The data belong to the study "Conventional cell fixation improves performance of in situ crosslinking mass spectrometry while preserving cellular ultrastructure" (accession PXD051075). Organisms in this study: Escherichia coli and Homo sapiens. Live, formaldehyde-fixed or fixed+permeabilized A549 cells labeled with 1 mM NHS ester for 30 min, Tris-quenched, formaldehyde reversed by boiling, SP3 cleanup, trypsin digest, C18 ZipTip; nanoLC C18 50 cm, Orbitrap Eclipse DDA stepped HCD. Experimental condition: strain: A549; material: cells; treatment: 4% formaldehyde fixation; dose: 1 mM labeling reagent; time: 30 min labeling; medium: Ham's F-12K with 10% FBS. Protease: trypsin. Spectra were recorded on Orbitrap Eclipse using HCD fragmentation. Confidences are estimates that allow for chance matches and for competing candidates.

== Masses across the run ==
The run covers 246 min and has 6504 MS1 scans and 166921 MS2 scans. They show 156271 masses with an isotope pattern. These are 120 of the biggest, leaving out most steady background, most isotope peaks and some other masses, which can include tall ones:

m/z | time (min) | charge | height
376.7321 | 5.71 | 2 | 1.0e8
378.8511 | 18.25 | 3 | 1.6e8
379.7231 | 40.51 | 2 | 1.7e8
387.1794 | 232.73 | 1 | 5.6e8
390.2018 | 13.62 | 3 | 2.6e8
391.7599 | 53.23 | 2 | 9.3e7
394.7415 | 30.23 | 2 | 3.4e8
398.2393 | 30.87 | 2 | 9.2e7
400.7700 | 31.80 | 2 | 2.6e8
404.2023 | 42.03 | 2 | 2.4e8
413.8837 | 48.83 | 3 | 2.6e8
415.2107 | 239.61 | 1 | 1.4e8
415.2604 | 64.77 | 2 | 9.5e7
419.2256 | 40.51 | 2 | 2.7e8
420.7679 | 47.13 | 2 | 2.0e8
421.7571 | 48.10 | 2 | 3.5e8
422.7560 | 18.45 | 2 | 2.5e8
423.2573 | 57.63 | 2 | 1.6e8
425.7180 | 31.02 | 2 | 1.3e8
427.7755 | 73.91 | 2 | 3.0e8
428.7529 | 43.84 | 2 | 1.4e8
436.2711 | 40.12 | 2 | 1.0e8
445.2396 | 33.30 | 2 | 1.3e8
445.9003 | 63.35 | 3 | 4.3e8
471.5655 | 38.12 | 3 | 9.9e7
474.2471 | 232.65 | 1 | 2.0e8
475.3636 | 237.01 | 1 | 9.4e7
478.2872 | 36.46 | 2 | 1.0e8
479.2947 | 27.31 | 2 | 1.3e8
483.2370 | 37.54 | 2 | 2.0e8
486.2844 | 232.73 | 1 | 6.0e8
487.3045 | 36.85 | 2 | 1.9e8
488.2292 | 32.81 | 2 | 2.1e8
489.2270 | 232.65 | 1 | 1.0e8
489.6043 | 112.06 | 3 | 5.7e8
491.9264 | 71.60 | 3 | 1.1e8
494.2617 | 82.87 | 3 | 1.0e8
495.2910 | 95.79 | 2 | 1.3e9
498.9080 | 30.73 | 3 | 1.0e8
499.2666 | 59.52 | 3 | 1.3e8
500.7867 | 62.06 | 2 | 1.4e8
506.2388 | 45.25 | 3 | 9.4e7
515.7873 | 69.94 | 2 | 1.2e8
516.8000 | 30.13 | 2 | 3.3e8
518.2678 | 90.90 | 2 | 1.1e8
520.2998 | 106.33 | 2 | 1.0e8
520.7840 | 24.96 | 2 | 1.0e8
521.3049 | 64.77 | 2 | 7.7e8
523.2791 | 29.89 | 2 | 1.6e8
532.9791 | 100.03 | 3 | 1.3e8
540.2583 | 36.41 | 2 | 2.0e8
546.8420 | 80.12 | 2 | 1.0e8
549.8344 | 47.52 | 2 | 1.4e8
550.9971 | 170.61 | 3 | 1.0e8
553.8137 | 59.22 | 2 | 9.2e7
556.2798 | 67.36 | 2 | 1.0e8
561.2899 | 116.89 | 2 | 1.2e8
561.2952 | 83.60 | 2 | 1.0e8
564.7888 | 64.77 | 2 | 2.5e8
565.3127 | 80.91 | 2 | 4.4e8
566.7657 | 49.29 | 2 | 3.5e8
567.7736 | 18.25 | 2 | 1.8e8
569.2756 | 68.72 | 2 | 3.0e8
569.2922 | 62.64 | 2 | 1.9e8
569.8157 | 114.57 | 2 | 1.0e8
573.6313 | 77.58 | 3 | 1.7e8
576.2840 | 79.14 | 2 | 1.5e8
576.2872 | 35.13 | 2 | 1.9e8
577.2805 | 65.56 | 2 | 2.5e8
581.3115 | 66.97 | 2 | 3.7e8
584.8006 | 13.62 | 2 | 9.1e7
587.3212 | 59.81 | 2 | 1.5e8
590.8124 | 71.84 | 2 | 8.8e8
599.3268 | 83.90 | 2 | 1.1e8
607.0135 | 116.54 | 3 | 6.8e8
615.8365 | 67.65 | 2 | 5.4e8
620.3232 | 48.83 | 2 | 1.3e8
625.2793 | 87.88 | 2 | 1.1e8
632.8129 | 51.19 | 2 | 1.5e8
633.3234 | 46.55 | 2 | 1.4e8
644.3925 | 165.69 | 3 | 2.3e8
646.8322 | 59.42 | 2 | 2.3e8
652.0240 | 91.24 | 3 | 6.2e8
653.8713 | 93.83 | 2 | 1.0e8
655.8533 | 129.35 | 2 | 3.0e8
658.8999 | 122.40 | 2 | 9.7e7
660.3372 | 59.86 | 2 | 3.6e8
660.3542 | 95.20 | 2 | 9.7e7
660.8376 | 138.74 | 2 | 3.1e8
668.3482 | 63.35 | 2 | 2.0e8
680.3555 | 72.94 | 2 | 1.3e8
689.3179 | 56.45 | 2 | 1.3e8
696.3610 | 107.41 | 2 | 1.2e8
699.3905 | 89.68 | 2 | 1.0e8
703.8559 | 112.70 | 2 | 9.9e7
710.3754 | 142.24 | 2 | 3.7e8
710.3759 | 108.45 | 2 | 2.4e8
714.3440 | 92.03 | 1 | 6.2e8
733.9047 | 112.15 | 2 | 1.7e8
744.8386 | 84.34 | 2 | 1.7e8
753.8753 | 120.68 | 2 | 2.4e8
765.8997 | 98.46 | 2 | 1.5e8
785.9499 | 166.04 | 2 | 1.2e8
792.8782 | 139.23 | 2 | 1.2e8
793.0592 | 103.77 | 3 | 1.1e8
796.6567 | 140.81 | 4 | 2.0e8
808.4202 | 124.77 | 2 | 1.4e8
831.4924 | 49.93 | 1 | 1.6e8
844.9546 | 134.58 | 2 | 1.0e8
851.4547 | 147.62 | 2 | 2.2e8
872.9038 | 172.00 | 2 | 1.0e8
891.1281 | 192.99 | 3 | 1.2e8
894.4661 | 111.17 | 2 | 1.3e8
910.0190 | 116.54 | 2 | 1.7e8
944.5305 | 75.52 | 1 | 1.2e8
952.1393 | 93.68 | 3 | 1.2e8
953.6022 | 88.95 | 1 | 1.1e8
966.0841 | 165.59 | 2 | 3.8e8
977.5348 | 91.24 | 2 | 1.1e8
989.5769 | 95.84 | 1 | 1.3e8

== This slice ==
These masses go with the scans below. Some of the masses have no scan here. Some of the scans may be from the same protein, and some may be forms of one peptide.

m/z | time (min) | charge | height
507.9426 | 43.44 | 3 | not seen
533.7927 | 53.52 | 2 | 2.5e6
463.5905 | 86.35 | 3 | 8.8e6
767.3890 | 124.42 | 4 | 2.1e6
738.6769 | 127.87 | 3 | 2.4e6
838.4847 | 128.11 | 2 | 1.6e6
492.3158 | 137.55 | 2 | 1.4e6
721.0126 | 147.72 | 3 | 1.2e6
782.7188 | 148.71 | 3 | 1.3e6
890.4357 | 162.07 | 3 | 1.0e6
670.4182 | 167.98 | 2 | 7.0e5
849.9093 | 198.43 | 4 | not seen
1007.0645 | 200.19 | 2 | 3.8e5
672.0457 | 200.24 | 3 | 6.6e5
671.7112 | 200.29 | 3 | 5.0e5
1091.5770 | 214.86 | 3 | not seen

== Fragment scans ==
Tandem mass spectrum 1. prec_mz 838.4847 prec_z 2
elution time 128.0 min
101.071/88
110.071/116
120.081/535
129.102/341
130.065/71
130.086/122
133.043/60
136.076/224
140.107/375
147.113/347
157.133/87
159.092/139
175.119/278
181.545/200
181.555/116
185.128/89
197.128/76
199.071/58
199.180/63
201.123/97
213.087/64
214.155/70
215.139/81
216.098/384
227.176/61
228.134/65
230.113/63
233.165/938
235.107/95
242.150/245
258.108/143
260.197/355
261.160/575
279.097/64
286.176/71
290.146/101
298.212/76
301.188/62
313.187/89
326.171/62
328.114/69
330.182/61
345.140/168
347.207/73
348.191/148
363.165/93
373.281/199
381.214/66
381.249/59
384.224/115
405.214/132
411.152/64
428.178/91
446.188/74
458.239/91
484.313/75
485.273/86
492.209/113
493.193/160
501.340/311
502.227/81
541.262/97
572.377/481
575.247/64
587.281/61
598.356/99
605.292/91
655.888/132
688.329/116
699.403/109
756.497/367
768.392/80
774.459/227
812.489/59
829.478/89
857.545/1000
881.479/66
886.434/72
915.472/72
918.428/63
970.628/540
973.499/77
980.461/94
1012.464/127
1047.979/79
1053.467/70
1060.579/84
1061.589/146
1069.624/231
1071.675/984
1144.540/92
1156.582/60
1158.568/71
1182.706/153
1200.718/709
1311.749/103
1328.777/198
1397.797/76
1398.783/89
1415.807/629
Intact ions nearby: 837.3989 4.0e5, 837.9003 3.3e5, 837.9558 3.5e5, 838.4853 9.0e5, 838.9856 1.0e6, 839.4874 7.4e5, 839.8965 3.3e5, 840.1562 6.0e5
Ions assigned: imm. Q at 101.071; imm. F at 120.081; y1-H2O at 129.102; y1-NH3 at 130.086; y1 at 147.113; int TL-H2O at 197.128; int IL-CO at 199.180; int QI-CO at 214.155; int TL at 215.139; int SQ at 216.098; int IL at 227.176; int QE-CO at 230.113; a2 at 233.165; int FS at 235.107; int QI at 242.150; int QE at 258.108; y2 at 260.197; b2 at 261.160; int TK(prop) at 286.176; int AQI at 313.187; b3-H2O at 330.182; int SQE at 345.140; b3 at 348.191; int FSQ at 363.165; y3 at 373.281; int K(prop)AQ at 384.224; int SQET at 446.188; b4-H2O at 458.239; y4-NH3 at 484.313; int TK(prop)AQ at 485.273; int FSQE at 492.209; y4 at 501.340; y5 at 572.377; b5-H2O at 587.281; b5 at 605.292; y11-H2O²⁺ at 655.888; b6-H2O at 688.329; y12-H2O²⁺ at 699.403; y6 at 756.497; p-H2O²⁺ at 829.478; y7 at 857.545; y8 at 970.628; y9 at 1071.675; y10-H2O at 1182.706; y10 at 1200.718; y11-NH3 at 1311.749; y11 at 1328.777; y12-H2O at 1397.797; y12 at 1415.807
Call: IFSQETLTK(prop)AQILK (probable)

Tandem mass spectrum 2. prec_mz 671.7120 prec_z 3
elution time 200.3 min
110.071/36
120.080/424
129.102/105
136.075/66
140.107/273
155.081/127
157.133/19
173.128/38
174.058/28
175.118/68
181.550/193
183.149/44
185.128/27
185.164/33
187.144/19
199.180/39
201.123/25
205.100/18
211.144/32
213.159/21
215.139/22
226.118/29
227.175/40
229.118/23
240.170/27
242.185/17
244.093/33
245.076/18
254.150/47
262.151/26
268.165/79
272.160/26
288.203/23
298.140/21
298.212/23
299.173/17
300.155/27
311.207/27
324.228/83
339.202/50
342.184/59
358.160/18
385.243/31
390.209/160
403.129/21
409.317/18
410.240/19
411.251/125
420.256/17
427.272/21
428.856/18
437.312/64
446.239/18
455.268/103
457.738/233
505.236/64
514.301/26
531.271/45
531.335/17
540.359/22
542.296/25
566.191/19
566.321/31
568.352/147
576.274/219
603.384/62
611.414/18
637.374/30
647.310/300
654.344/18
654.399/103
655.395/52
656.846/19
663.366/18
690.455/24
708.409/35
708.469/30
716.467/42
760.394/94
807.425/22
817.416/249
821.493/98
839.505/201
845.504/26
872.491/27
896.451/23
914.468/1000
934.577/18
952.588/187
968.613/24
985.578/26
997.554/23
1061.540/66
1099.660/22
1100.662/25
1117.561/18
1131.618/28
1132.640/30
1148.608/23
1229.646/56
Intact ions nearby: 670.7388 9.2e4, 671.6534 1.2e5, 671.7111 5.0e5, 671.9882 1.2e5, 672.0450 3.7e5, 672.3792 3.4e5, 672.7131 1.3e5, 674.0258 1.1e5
Ions assigned: imm. F at 120.080; int PG at 155.081; int LA-CO at 157.133; int IS-CO at 173.128; y1 at 175.118; int PI-CO at 183.149; int LA at 185.128; int IL-CO at 199.180; int IS at 201.123; int PI at 211.144; int IL at 227.175; int DQ at 244.093; int SK(prop)-H2O at 254.150; y2 at 262.151; int PGL at 268.165; int SK(prop) at 272.160; int K(prop)I at 298.212; int PIL at 324.228; int PGLA at 339.202; b3 at 342.184; int ISK(prop) at 385.243; y3 at 390.209; int PGLAA at 410.240; b7-H2O²⁺ at 411.251; b7²⁺ at 420.256; a4 at 427.272; int PILI at 437.312; b4 at 455.268; y9²⁺ at 457.738; y4 at 505.236; y10²⁺ at 531.271; a5 at 540.359; b5 at 568.352; y5 at 576.274; b6-H2O at 637.374; y6 at 647.310; int PILISK(prop) at 708.469; y7 at 760.394; y8 at 817.416; b7-H2O at 821.493; b7 at 839.505; y9-H2O at 896.451; y9 at 914.468; b8-H2O at 934.577; b8 at 952.588; y10 at 1061.540; b9 at 1099.660; b9+i at 1100.662
Call: MPILISK(prop)IFPGLAADQSR (probable)

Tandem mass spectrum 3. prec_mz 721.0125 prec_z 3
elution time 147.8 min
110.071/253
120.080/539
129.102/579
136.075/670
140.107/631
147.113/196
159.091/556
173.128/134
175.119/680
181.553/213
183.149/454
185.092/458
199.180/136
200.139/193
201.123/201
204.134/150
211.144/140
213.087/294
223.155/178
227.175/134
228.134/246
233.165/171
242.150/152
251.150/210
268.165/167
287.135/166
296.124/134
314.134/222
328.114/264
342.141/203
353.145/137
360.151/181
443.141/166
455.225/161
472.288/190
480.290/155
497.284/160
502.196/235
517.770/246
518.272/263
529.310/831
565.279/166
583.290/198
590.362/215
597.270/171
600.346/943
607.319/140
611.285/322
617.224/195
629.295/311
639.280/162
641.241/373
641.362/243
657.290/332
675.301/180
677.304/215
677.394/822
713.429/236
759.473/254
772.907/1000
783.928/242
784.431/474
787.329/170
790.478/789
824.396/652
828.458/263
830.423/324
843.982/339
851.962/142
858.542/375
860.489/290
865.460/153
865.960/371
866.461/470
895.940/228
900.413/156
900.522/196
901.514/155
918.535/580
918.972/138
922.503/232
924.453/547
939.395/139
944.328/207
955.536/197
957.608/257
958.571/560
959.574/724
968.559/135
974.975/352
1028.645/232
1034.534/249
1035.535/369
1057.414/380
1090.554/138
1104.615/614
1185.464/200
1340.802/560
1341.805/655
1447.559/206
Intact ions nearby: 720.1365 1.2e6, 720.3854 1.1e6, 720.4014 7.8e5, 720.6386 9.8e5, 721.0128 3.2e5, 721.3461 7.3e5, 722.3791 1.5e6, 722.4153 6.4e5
Ions assigned: imm. W at 159.091; y1 at 175.119; a2 at 185.092; y3-NH3²⁺ at 200.139; b2 at 213.087; b3-H2O at 296.124; b3 at 314.134; int DPD at 328.114; b4-H2O at 353.145; int DPDD at 443.141; b5 at 502.196; y5 at 590.362; y10-H2O²⁺ at 600.346; b6 at 617.224; y6 at 677.394; y13²⁺ at 772.907; y7 at 790.478; y14²⁺ at 830.423; y15²⁺ at 895.940; y8-H2O at 900.522; y8-NH3 at 901.514; y8 at 918.535; y16²⁺ at 924.453; b9 at 944.328; y17²⁺ at 974.975; b10 at 1057.414; y9 at 1104.615
Call: DPTGMDPDDIWQLSSSLKR (confident)

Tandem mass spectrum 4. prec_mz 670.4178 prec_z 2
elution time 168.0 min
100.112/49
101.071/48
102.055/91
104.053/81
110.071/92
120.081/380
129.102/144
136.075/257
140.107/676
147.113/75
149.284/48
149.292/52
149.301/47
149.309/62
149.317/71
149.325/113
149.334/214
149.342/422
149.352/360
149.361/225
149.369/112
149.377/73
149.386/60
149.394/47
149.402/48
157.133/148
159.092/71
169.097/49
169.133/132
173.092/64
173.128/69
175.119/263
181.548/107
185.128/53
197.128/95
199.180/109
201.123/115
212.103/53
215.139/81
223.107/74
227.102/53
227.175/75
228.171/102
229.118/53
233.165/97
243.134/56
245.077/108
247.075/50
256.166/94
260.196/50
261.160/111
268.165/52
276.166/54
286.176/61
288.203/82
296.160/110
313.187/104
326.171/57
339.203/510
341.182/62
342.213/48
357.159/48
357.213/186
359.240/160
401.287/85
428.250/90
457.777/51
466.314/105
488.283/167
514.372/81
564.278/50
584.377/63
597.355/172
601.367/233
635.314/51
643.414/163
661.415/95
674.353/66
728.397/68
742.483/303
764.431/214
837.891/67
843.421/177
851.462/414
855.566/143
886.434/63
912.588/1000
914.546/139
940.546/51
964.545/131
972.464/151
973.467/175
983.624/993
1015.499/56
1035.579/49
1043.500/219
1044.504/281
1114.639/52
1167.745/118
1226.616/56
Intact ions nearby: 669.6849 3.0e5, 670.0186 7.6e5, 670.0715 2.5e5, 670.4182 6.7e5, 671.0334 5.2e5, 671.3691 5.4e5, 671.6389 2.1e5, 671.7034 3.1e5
Ions assigned: imm. E at 102.055; b2 at 173.092; y1 at 175.119; y2 at 288.203; int K(prop)AG at 313.187; b3-H2O at 339.203; b3 at 357.213; y3 at 401.287; b4 at 428.250; y4 at 514.372; y10²⁺ at 584.377; y5 at 643.414; p-H2O²⁺ at 661.415; y6 at 742.483; y7 at 855.566; y8 at 912.588; y9 at 983.624; y10 at 1167.745
Call: ATK(prop)AGLVELLLR (probable)

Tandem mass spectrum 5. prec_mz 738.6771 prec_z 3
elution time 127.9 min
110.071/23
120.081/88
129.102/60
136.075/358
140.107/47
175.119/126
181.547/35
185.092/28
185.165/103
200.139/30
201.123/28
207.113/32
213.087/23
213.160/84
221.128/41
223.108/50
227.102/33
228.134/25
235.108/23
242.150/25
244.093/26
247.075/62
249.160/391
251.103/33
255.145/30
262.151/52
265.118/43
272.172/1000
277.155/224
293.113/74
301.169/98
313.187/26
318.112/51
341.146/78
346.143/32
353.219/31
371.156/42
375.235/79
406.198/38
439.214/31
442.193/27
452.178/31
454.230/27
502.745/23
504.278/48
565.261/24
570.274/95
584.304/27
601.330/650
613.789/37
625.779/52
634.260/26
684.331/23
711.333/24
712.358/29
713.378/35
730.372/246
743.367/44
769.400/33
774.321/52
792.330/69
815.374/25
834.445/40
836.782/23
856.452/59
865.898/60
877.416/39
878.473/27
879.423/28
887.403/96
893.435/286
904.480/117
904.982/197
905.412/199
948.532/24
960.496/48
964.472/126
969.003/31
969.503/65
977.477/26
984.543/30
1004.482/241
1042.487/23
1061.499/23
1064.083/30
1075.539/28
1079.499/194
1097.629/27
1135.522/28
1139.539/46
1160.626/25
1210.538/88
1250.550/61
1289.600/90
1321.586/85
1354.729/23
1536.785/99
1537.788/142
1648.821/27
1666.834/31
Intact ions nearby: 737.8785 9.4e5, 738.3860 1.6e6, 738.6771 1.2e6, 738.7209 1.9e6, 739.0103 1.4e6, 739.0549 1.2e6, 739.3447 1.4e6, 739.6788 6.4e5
Ions assigned: imm. H at 110.071; imm. F at 120.081; imm. Y at 136.075; y1 at 175.119; int LV-CO at 185.165; int IS at 201.123; int AY-CO at 207.113; int LV at 213.160; int EP at 227.102; int AY at 235.108; int MD at 247.075; y2 at 262.151; int YE-CO at 265.118; int YE at 293.113; y5²⁺ at 301.169; int MDA at 318.112; b6²⁺ at 346.143; y3 at 375.235; b9²⁺ at 502.745; y4 at 504.278; y5-NH3 at 584.304; y5 at 601.330; b11²⁺ at 625.779; b5 at 634.260; y6-H2O at 712.358; y6 at 730.372; b7-H2O at 774.321; b7 at 792.330; a8 at 877.416; b8-H2O at 887.403; y7 at 893.435; b8 at 905.412; y8 at 964.472; b9 at 1004.482; y9 at 1079.499; b10 at 1135.522; y10 at 1210.538; b11 at 1250.550; b12 at 1321.586
Call: FFDHSGTLVMDAYEPEISR (confident)
Further peaks fit a co-eluting peptide: LYEPDQLQELKIENLDPR (3+, m/z 738.39): y2 at 272.172; b2 at 277.155; b3 at 406.198; y6 at 743.367; y7 at 856.452; y8 at 984.543; y9 at 1097.629; y11 at 1354.729

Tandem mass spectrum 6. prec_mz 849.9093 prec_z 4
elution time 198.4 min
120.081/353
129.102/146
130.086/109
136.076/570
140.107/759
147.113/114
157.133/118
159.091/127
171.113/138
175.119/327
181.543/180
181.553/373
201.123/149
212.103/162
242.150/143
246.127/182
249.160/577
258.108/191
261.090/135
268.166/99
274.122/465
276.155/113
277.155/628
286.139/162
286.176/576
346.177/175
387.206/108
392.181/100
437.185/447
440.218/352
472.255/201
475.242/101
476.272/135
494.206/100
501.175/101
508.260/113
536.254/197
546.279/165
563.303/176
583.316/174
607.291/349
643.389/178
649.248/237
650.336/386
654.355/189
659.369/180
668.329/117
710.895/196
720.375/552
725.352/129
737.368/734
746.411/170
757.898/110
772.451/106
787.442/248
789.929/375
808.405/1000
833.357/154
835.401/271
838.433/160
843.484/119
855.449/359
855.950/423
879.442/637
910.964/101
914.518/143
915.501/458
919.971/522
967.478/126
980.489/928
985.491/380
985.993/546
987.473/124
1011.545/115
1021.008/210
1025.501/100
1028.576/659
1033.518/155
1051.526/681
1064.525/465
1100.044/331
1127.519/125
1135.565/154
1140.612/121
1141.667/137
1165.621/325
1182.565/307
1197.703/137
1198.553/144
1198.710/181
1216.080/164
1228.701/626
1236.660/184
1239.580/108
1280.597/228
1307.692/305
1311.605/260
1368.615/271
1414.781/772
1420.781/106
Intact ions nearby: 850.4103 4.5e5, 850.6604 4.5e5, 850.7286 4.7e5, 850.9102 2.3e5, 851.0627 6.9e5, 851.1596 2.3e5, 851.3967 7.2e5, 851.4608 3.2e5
Ions assigned: imm. Y at 136.076; y1 at 175.119; a2 at 249.160; b2 at 277.155; int LN(deam)G at 286.139; int YLN(deam) at 392.181; b3 at 440.218; y3 at 475.242; y4 at 546.279; y10²⁺ at 583.316; y12²⁺ at 654.355; y5 at 659.369; b5 at 668.329; y13²⁺ at 710.895; b6 at 725.352; y14²⁺ at 746.411; y6 at 772.451; y15²⁺ at 789.929; b7 at 838.433; y7 at 843.484; y16²⁺ at 855.449; y16²⁺+i at 855.950; y17-H2O²⁺ at 910.964; y8 at 914.518; y17²⁺ at 919.971; b8 at 967.478; y18²⁺ at 985.491; y18²⁺+i at 985.993; y9-NH3 at 1011.545; y19²⁺ at 1021.008; y20²⁺ at 1064.525; y21²⁺ at 1100.044; b9 at 1127.519; y22²⁺ at 1135.565; y10 at 1165.621; b10 at 1198.553; y11 at 1236.660; y12 at 1307.692; y13 at 1420.781
Call: LYYLN(deam)GIEC(cam)AASAMEMSAIAAHNAALLAYHR (confident)

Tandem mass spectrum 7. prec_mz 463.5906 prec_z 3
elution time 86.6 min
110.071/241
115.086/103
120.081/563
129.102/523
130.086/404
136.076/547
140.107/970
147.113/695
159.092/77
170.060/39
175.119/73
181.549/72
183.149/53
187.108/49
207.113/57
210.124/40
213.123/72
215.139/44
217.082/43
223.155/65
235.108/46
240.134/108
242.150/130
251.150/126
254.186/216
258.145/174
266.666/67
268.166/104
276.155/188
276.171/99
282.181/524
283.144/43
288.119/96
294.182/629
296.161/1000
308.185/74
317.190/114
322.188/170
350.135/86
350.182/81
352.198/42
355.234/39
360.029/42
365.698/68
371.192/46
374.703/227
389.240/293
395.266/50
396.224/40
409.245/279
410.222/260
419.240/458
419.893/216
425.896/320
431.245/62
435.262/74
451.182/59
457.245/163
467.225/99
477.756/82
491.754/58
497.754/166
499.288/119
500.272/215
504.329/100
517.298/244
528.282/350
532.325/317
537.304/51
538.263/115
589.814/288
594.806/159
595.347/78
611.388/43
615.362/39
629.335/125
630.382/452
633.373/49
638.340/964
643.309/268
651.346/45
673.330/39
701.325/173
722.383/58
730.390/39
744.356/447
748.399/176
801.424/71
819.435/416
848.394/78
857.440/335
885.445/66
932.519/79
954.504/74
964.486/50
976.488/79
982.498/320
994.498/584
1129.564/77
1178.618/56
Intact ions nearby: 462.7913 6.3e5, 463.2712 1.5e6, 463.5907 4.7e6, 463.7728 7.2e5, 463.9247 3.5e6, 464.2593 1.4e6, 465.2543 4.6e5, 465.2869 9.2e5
Ions assigned: y1 at 175.119; a2 at 183.149; y3²⁺ at 210.124; y4²⁺ at 266.666; y5-H2O²⁺ at 308.185; y5²⁺ at 317.190; y3 at 419.240; y11³⁺ at 425.896; y4 at 532.325; y10²⁺ at 589.814; y5-H2O at 615.362; y11-H2O²⁺ at 629.335; y5 at 633.373; y11²⁺ at 638.340; b8 at 857.440; y10 at 1178.618
Call: LPVEAM(ox)VTILMR (possible); IQNDAGVRIQFK (unlikely)

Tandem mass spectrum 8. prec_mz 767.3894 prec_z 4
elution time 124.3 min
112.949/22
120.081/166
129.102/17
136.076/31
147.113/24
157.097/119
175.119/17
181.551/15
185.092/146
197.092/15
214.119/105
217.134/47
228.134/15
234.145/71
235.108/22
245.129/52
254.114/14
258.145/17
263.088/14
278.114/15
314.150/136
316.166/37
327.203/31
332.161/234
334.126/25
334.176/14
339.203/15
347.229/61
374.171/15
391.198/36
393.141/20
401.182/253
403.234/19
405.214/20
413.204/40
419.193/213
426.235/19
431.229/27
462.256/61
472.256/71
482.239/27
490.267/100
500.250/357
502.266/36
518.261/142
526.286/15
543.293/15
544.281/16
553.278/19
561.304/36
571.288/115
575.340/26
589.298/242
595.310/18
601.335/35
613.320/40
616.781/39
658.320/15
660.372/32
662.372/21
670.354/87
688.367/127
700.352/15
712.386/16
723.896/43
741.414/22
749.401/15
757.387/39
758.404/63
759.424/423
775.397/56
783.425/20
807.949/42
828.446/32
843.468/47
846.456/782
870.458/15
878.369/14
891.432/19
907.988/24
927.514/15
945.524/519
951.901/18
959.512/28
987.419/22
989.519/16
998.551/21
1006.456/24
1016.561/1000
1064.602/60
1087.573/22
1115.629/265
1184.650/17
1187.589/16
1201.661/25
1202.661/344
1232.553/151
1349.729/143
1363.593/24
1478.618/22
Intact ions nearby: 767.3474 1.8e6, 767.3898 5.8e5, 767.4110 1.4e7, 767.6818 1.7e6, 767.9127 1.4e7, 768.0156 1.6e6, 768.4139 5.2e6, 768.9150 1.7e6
Ions assigned: imm. Y at 136.076; y1 at 175.119; y9²⁺ at 601.335; y14²⁺ at 807.949; y15²⁺ at 843.468; y16²⁺ at 907.988; y17²⁺ at 989.519; y8 at 1064.602; y9 at 1201.661; b12-H2O at 1363.593
Call: LATMMVQGQEYEAGGSVIHPLNLHMK(prop)R (unlikely)

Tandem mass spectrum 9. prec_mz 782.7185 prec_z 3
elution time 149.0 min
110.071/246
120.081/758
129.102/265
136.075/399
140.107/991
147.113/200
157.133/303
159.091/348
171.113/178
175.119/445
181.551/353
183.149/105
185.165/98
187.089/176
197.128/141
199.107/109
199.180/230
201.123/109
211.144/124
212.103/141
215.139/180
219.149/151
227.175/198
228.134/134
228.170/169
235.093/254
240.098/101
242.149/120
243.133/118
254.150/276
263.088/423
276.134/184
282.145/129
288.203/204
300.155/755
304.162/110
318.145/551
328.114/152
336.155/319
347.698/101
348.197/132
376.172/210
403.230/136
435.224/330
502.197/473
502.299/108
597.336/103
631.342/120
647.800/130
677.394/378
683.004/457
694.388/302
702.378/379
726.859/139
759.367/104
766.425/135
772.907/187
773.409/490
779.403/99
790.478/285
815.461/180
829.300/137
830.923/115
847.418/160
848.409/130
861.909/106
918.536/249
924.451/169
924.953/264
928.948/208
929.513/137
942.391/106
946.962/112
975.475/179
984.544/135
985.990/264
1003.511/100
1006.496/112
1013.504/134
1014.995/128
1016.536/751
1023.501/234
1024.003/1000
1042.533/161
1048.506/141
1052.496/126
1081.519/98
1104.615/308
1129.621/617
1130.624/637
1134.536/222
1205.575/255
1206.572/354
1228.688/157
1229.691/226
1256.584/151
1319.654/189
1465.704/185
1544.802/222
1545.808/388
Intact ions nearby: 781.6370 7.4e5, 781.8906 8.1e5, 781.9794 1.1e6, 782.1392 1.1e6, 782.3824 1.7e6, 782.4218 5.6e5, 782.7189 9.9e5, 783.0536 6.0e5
Ions assigned: a1 at 157.133; imm. W at 159.091; y1 at 175.119; b3²⁺ at 199.107; b2-H2O at 282.145; b2 at 300.155; y6 at 677.394; y13²⁺ at 772.907; y13²⁺+i at 773.409; y7 at 790.478; y8 at 918.536; y16²⁺ at 924.451; y16²⁺+i at 924.953; y18-NH3²⁺ at 1014.995; y18²⁺ at 1023.501; y18²⁺+i at 1024.003; y9 at 1104.615; y13 at 1544.802; y13+i at 1545.808
Call: K(prop)DPTGMDPDDIWQLSSSLKR as its M+1 isotope (possible)

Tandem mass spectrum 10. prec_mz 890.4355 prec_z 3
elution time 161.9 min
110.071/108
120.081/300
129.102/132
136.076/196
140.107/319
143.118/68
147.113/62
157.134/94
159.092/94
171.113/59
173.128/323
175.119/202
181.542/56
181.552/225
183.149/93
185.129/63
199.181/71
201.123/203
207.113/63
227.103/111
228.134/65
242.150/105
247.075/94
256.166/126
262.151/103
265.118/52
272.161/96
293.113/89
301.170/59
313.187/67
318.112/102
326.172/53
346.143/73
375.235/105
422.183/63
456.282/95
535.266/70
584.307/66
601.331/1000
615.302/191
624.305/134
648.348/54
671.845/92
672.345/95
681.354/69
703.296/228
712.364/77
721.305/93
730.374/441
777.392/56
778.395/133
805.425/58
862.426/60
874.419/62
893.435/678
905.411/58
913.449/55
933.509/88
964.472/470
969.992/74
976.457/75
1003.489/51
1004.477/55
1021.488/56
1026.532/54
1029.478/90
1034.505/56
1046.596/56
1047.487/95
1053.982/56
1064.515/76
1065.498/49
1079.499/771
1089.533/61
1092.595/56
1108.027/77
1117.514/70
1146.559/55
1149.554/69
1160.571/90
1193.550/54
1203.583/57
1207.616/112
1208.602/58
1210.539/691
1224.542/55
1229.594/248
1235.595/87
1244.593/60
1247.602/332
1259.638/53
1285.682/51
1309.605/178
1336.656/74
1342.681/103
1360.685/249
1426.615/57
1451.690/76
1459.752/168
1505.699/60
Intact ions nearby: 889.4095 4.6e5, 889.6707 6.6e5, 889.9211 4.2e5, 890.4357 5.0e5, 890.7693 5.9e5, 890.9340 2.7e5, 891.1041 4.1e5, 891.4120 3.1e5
Against scan 5, this peptide measures about 455.28 Da heavier. Shared peaks include that scan's y3, y5, y5²⁺, y6, y7, y8, y9 and y10. Moved by the same mass: that scan's b5 to 1089.533 (b9 here), b7 to 1247.602 (b11 here), b8 to 1360.685 (b12 here), b9 to 1459.752 (b13 here).
Ions assigned: imm. H at 110.071; imm. F at 120.081; imm. Y at 136.076; int IA-CO at 157.134; a2 at 173.128; y1 at 175.119; int IA at 185.129; b2 at 201.123; int EP at 227.103; int MD at 247.075; int AK(prop) at 256.166; y2 at 262.151; int YE-CO at 265.118; b3 at 272.161; int YE at 293.113; y5²⁺ at 301.170; int MDA at 318.112; int VMD at 346.143; y3 at 375.235; b4 at 456.282; y5-NH3 at 584.307; y5 at 601.331; b11-H2O²⁺ at 615.302; b11²⁺ at 624.305; b12-H2O²⁺ at 671.845; b12-H2O²⁺+i at 672.345; y6-H2O at 712.364; y6 at 730.374; y7 at 893.435; y8 at 964.472; y9 at 1079.499; b9 at 1089.533; b10 at 1146.559; y10 at 1210.539; b11-H2O at 1229.594; b11 at 1247.602; y11 at 1309.605; b12-H2O at 1342.681; b12 at 1360.685; b13 at 1459.752
Call: SIAK(prop)FFDHSGTLVMDAYEPEISR (probable)

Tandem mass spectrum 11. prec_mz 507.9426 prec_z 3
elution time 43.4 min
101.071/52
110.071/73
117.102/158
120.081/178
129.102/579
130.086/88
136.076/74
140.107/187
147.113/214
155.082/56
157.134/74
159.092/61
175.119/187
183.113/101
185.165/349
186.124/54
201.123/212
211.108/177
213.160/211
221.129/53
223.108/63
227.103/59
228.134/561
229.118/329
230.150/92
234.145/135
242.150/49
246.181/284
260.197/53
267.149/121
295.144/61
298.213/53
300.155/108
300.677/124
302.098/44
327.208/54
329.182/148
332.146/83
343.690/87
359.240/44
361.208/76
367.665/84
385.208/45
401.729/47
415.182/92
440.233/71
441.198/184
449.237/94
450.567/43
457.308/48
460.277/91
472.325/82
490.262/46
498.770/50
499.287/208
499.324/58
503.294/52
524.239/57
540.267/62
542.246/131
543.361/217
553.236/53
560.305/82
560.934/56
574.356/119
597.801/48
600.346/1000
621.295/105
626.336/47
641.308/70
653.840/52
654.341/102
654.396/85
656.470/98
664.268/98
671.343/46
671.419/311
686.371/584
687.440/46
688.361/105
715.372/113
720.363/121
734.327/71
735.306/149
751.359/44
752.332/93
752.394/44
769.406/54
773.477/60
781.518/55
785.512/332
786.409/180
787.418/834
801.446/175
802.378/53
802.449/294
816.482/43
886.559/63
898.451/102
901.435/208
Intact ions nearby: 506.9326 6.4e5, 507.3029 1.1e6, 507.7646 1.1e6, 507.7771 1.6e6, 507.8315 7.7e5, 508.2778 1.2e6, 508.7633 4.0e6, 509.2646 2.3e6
Ions assigned: a1 at 101.071; imm. H at 110.071; y1 at 175.119; b6-H2O²⁺ at 332.146; y2 at 359.240; b7-H2O²⁺ at 367.665; y3 at 472.325; y4 at 543.361; b5 at 553.236; y5-NH3 at 654.396; b6-NH3 at 664.268; y5 at 671.419; b7-H2O at 734.327; b7-NH3 at 735.306; b7 at 752.332
Call: QATHDQAVQALK(prop)R (possible)

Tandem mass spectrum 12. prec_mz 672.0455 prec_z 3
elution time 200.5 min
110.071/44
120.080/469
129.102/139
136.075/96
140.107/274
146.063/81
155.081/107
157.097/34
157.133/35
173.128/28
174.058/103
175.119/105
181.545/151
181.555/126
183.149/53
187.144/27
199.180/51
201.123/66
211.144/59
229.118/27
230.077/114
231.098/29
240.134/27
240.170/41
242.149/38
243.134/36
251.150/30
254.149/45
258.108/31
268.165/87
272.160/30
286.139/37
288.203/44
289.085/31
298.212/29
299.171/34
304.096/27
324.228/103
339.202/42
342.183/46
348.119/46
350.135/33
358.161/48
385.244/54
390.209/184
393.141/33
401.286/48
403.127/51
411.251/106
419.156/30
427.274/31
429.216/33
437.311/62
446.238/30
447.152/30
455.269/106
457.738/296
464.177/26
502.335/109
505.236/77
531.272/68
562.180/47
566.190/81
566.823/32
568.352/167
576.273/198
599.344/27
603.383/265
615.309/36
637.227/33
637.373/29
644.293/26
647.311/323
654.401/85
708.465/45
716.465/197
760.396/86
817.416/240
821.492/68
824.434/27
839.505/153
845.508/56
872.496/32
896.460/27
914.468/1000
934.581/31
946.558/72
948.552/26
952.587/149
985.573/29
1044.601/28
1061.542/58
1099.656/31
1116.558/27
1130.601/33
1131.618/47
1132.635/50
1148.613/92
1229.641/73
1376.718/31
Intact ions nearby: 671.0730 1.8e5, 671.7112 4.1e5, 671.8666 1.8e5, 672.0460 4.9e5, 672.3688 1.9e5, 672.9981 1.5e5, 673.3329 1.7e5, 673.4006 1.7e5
Ions assigned: imm. F at 120.080; int PG at 155.081; int IS-CO at 173.128; y1 at 175.119; int PI-CO at 183.149; int IS at 201.123; int PI at 211.144; int GLA at 242.149; int SK(prop)-H2O at 254.149; int AAD at 258.108; int PGL at 268.165; int SK(prop) at 272.160; int K(prop)I at 298.212; int PIL at 324.228; int PGLA at 339.202; b3 at 342.183; int ISK(prop) at 385.244; y3 at 390.209; b7-H2O²⁺ at 411.251; a4 at 427.274; int PILI at 437.311; b4 at 455.269; y9²⁺ at 457.738; y4 at 505.236; y10²⁺ at 531.272; b5 at 568.352; y5 at 576.273; b6-H2O at 637.373; y6 at 647.311; int PILISK(prop) at 708.465; y7 at 760.396; y8 at 817.416; b7-H2O at 821.492; b7 at 839.505; y9-H2O at 896.460; y9 at 914.468; b8-H2O at 934.581; b8 at 952.587; y10 at 1061.542; b9 at 1099.656
Call: MPILISK(prop)IFPGLAADQSR as its M+1 isotope (probable)

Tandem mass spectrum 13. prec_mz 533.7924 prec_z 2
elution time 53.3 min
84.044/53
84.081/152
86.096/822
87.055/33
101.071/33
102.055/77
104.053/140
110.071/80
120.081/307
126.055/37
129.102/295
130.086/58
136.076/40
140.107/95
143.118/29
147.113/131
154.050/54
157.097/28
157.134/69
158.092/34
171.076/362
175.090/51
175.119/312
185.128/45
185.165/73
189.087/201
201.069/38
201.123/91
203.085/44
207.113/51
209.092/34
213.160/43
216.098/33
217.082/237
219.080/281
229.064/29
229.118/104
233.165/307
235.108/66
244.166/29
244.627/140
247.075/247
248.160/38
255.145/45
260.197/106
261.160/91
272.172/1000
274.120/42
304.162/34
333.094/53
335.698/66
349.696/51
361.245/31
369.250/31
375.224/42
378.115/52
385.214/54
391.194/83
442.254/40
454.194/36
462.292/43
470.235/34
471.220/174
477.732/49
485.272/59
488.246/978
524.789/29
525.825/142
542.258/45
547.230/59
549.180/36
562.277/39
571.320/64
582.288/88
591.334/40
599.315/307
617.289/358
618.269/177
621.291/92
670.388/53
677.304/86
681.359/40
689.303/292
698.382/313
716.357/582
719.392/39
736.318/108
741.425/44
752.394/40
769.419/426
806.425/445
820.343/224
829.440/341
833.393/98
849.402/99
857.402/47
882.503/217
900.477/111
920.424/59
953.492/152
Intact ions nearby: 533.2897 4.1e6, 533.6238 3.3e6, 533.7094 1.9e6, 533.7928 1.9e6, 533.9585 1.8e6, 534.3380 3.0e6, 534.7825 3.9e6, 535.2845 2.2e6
Relative to scan 1, this peptide measures about 609.38 Da lighter. Recurring here: that scan's b2 and y1. Shifted by that mass: that scan's y7 to 248.160 (y2 here), y8 to 361.245 (y3 here), y9 to 462.292 (y4 here), y10 to 591.334 (y5 here), y11 to 719.392 (y6 here).
Ions assigned: imm. E-H2O at 84.044; imm. K-NH3 at 84.081; imm. L/I at 86.096; imm. Q at 101.071; imm. E at 102.055; imm. F at 120.081; y1-H2O at 129.102; y1-NH3 at 130.086; y1 at 147.113; a2 at 233.165; y2 at 248.160; b2 at 261.160; y3 at 361.245; y4 at 462.292; p-H2O²⁺ at 524.789; y5 at 591.334; y6 at 719.392; y7 at 806.425; y8 at 953.492
Call: IFSQETLTK (confident)
Further peaks fit a co-eluting peptide: KVGAENVAIVEPSER (3+, m/z 533.29): y1 at 175.119; y2 at 304.162; y3 at 391.194; b5 at 485.272; y4 at 488.246; b6 at 599.315; y5 at 617.289; b7 at 698.382; y6 at 716.357; b8 at 769.419; y7 at 829.440; b9 at 882.503; y8 at 900.477

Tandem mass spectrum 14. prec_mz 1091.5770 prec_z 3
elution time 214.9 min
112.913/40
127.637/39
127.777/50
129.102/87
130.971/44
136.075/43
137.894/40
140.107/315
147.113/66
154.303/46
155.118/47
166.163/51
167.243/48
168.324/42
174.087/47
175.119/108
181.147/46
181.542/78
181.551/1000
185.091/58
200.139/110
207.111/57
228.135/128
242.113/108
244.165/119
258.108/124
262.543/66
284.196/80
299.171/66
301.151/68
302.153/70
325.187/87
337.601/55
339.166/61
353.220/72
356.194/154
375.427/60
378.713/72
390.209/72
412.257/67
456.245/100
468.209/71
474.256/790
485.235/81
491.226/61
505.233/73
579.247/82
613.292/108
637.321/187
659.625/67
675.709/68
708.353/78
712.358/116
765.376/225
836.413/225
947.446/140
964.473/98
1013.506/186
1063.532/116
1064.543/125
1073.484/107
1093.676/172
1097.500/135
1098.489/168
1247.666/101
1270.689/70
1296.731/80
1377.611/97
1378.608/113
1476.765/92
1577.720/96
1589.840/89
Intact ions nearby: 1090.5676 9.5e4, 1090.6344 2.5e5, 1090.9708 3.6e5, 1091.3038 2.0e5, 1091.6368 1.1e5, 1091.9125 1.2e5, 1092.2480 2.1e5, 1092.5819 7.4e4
Ions assigned: y1-H2O at 129.102; imm. Y at 136.075; y1 at 147.113; a2 at 200.139; b2 at 228.135; int QE at 258.108; int VK(prop) at 284.196; int AQV at 299.171; int TAQ at 301.151; int VMA at 302.153; b3-NH3 at 339.166; b3 at 356.194; int QVK(prop) at 412.257; y4-H2O at 456.245; b4-NH3 at 468.209; y4 at 474.256; b4 at 485.235; b5 at 613.292; y5 at 637.321; y6 at 708.353; b6 at 712.358; y7 at 765.376; y8 at 836.413; y9-NH3 at 947.446; y9 at 964.473; b9 at 1013.506; y10 at 1063.532; y10+i at 1064.543; y11 at 1247.666; y13 at 1476.765; y14 at 1589.840
Call: NLQEQVMAVTAQVK(prop)SLTQK(prop)VQAGAYPTEK (probable)

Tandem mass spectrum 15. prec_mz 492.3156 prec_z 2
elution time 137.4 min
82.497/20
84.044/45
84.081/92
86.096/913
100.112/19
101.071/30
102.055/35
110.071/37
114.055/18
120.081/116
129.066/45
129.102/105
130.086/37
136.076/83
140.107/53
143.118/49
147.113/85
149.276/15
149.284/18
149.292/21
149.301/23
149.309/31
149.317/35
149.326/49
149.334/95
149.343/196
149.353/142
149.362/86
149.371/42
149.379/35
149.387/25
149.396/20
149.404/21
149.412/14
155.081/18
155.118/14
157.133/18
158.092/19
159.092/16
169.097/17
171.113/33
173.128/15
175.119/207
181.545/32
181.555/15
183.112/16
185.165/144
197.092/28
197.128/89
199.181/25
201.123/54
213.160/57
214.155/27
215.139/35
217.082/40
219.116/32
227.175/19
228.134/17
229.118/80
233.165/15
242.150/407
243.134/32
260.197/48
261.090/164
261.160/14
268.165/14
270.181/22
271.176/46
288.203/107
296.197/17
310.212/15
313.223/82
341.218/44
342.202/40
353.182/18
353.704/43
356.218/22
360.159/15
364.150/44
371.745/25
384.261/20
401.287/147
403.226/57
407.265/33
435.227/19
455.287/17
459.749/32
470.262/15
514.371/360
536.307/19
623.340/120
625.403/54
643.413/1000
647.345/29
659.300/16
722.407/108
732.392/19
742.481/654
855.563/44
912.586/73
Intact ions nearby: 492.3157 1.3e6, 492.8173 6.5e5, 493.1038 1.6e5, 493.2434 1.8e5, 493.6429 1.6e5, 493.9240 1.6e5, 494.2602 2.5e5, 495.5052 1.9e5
Relative to scan 4, this peptide measures about 356.20 Da lighter. The peaks in common include scan 4's y1, y2, y3, y4, y5, y6, y7 and y8.
Ions assigned: imm. E-H2O at 84.044; imm. L/I at 86.096; a2 at 101.071; imm. E at 102.055; b2 at 129.066; int GL-CO at 143.118; y1-NH3 at 158.092; int GL at 171.113; y1 at 175.119; int LV-CO at 185.165; int LL-CO at 199.181; int VE-CO at 201.123; int LV at 213.160; a3 at 214.155; int EL-CO at 215.139; int LL at 227.175; int VE at 229.118; b3 at 242.150; int EL at 243.134; int GLV at 270.181; y2-NH3 at 271.176; y2 at 288.203; a4 at 313.223; b4 at 341.218; int LVE at 342.202; int ELL at 356.218; y6²⁺ at 371.745; y3-NH3 at 384.261; y3 at 401.287; int LVEL at 455.287; b5 at 470.262; y4 at 514.371; y5-H2O at 625.403; y5 at 643.413; y6 at 742.481; y7 at 855.563; y8 at 912.586
Call: AGLVELLLR (confident)

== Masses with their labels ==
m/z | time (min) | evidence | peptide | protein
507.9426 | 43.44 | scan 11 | QATHDQAVQALK(prop)R (only a guess) | SNTB2, if the peptide is right
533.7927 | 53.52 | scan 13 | IFSQETLTK | PCYOX1
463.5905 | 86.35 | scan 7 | LPVEAM(ox)VTILMR (only a guess) | WRNIP1, if the peptide is right
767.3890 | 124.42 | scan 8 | LATMMVQGQEYEAGGSVIHPLNLHMK(prop)R (only a guess) | PCYOX1, if the peptide is right
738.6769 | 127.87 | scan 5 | FFDHSGTLVMDAYEPEISR | SPCS2
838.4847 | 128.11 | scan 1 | IFSQETLTK(prop)AQILK | PCYOX1
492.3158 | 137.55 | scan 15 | AGLVELLLR | SNTB2
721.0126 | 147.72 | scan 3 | DPTGMDPDDIWQLSSSLKR | SPCS2
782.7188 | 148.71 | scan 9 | K(prop)DPTGMDPDDIWQLSSSLKR as its M+1 isotope (only a guess) | SPCS2, if the peptide is right
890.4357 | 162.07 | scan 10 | SIAK(prop)FFDHSGTLVMDAYEPEISR | SPCS2
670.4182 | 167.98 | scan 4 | ATK(prop)AGLVELLLR | SNTB2
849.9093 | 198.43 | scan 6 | LYYLN(deam)GIEC(cam)AASAMEMSAIAAHNAALLAYHR | PCYOX1
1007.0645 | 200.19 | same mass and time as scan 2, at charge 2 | MPILISK(prop)IFPGLAADQSR | SNTB2
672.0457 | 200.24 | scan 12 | MPILISK(prop)IFPGLAADQSR as its M+1 isotope | SNTB2
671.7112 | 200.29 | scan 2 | MPILISK(prop)IFPGLAADQSR | SNTB2
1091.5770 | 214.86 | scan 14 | NLQEQVMAVTAQVK(prop)SLTQK(prop)VQAGAYPTEK | NGDN

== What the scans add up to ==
- Scans 1, 6 and 13: 3 peptides of Prenylcysteine oxidase 1 (PCYOX1, Q9UHG3). These scans cover residues 407-420 and 454-484 of its 505 residues. Scan 8 may belong here too.
- Scans 2, 4, 12 and 15: 3 peptides of Beta-2-syntrophin (SNTB2, Q13425). These scans cover residues 22-33 and 138-155 of its 540 residues. Scan 11 may belong here too.
- Scans 3, 5 and 10: 3 peptides of Signal peptidase complex subunit 2 (SPCS2, Q15005). These scans cover residues 147-165 and 192-214 of its 226 residues. Scan 9 may belong here too.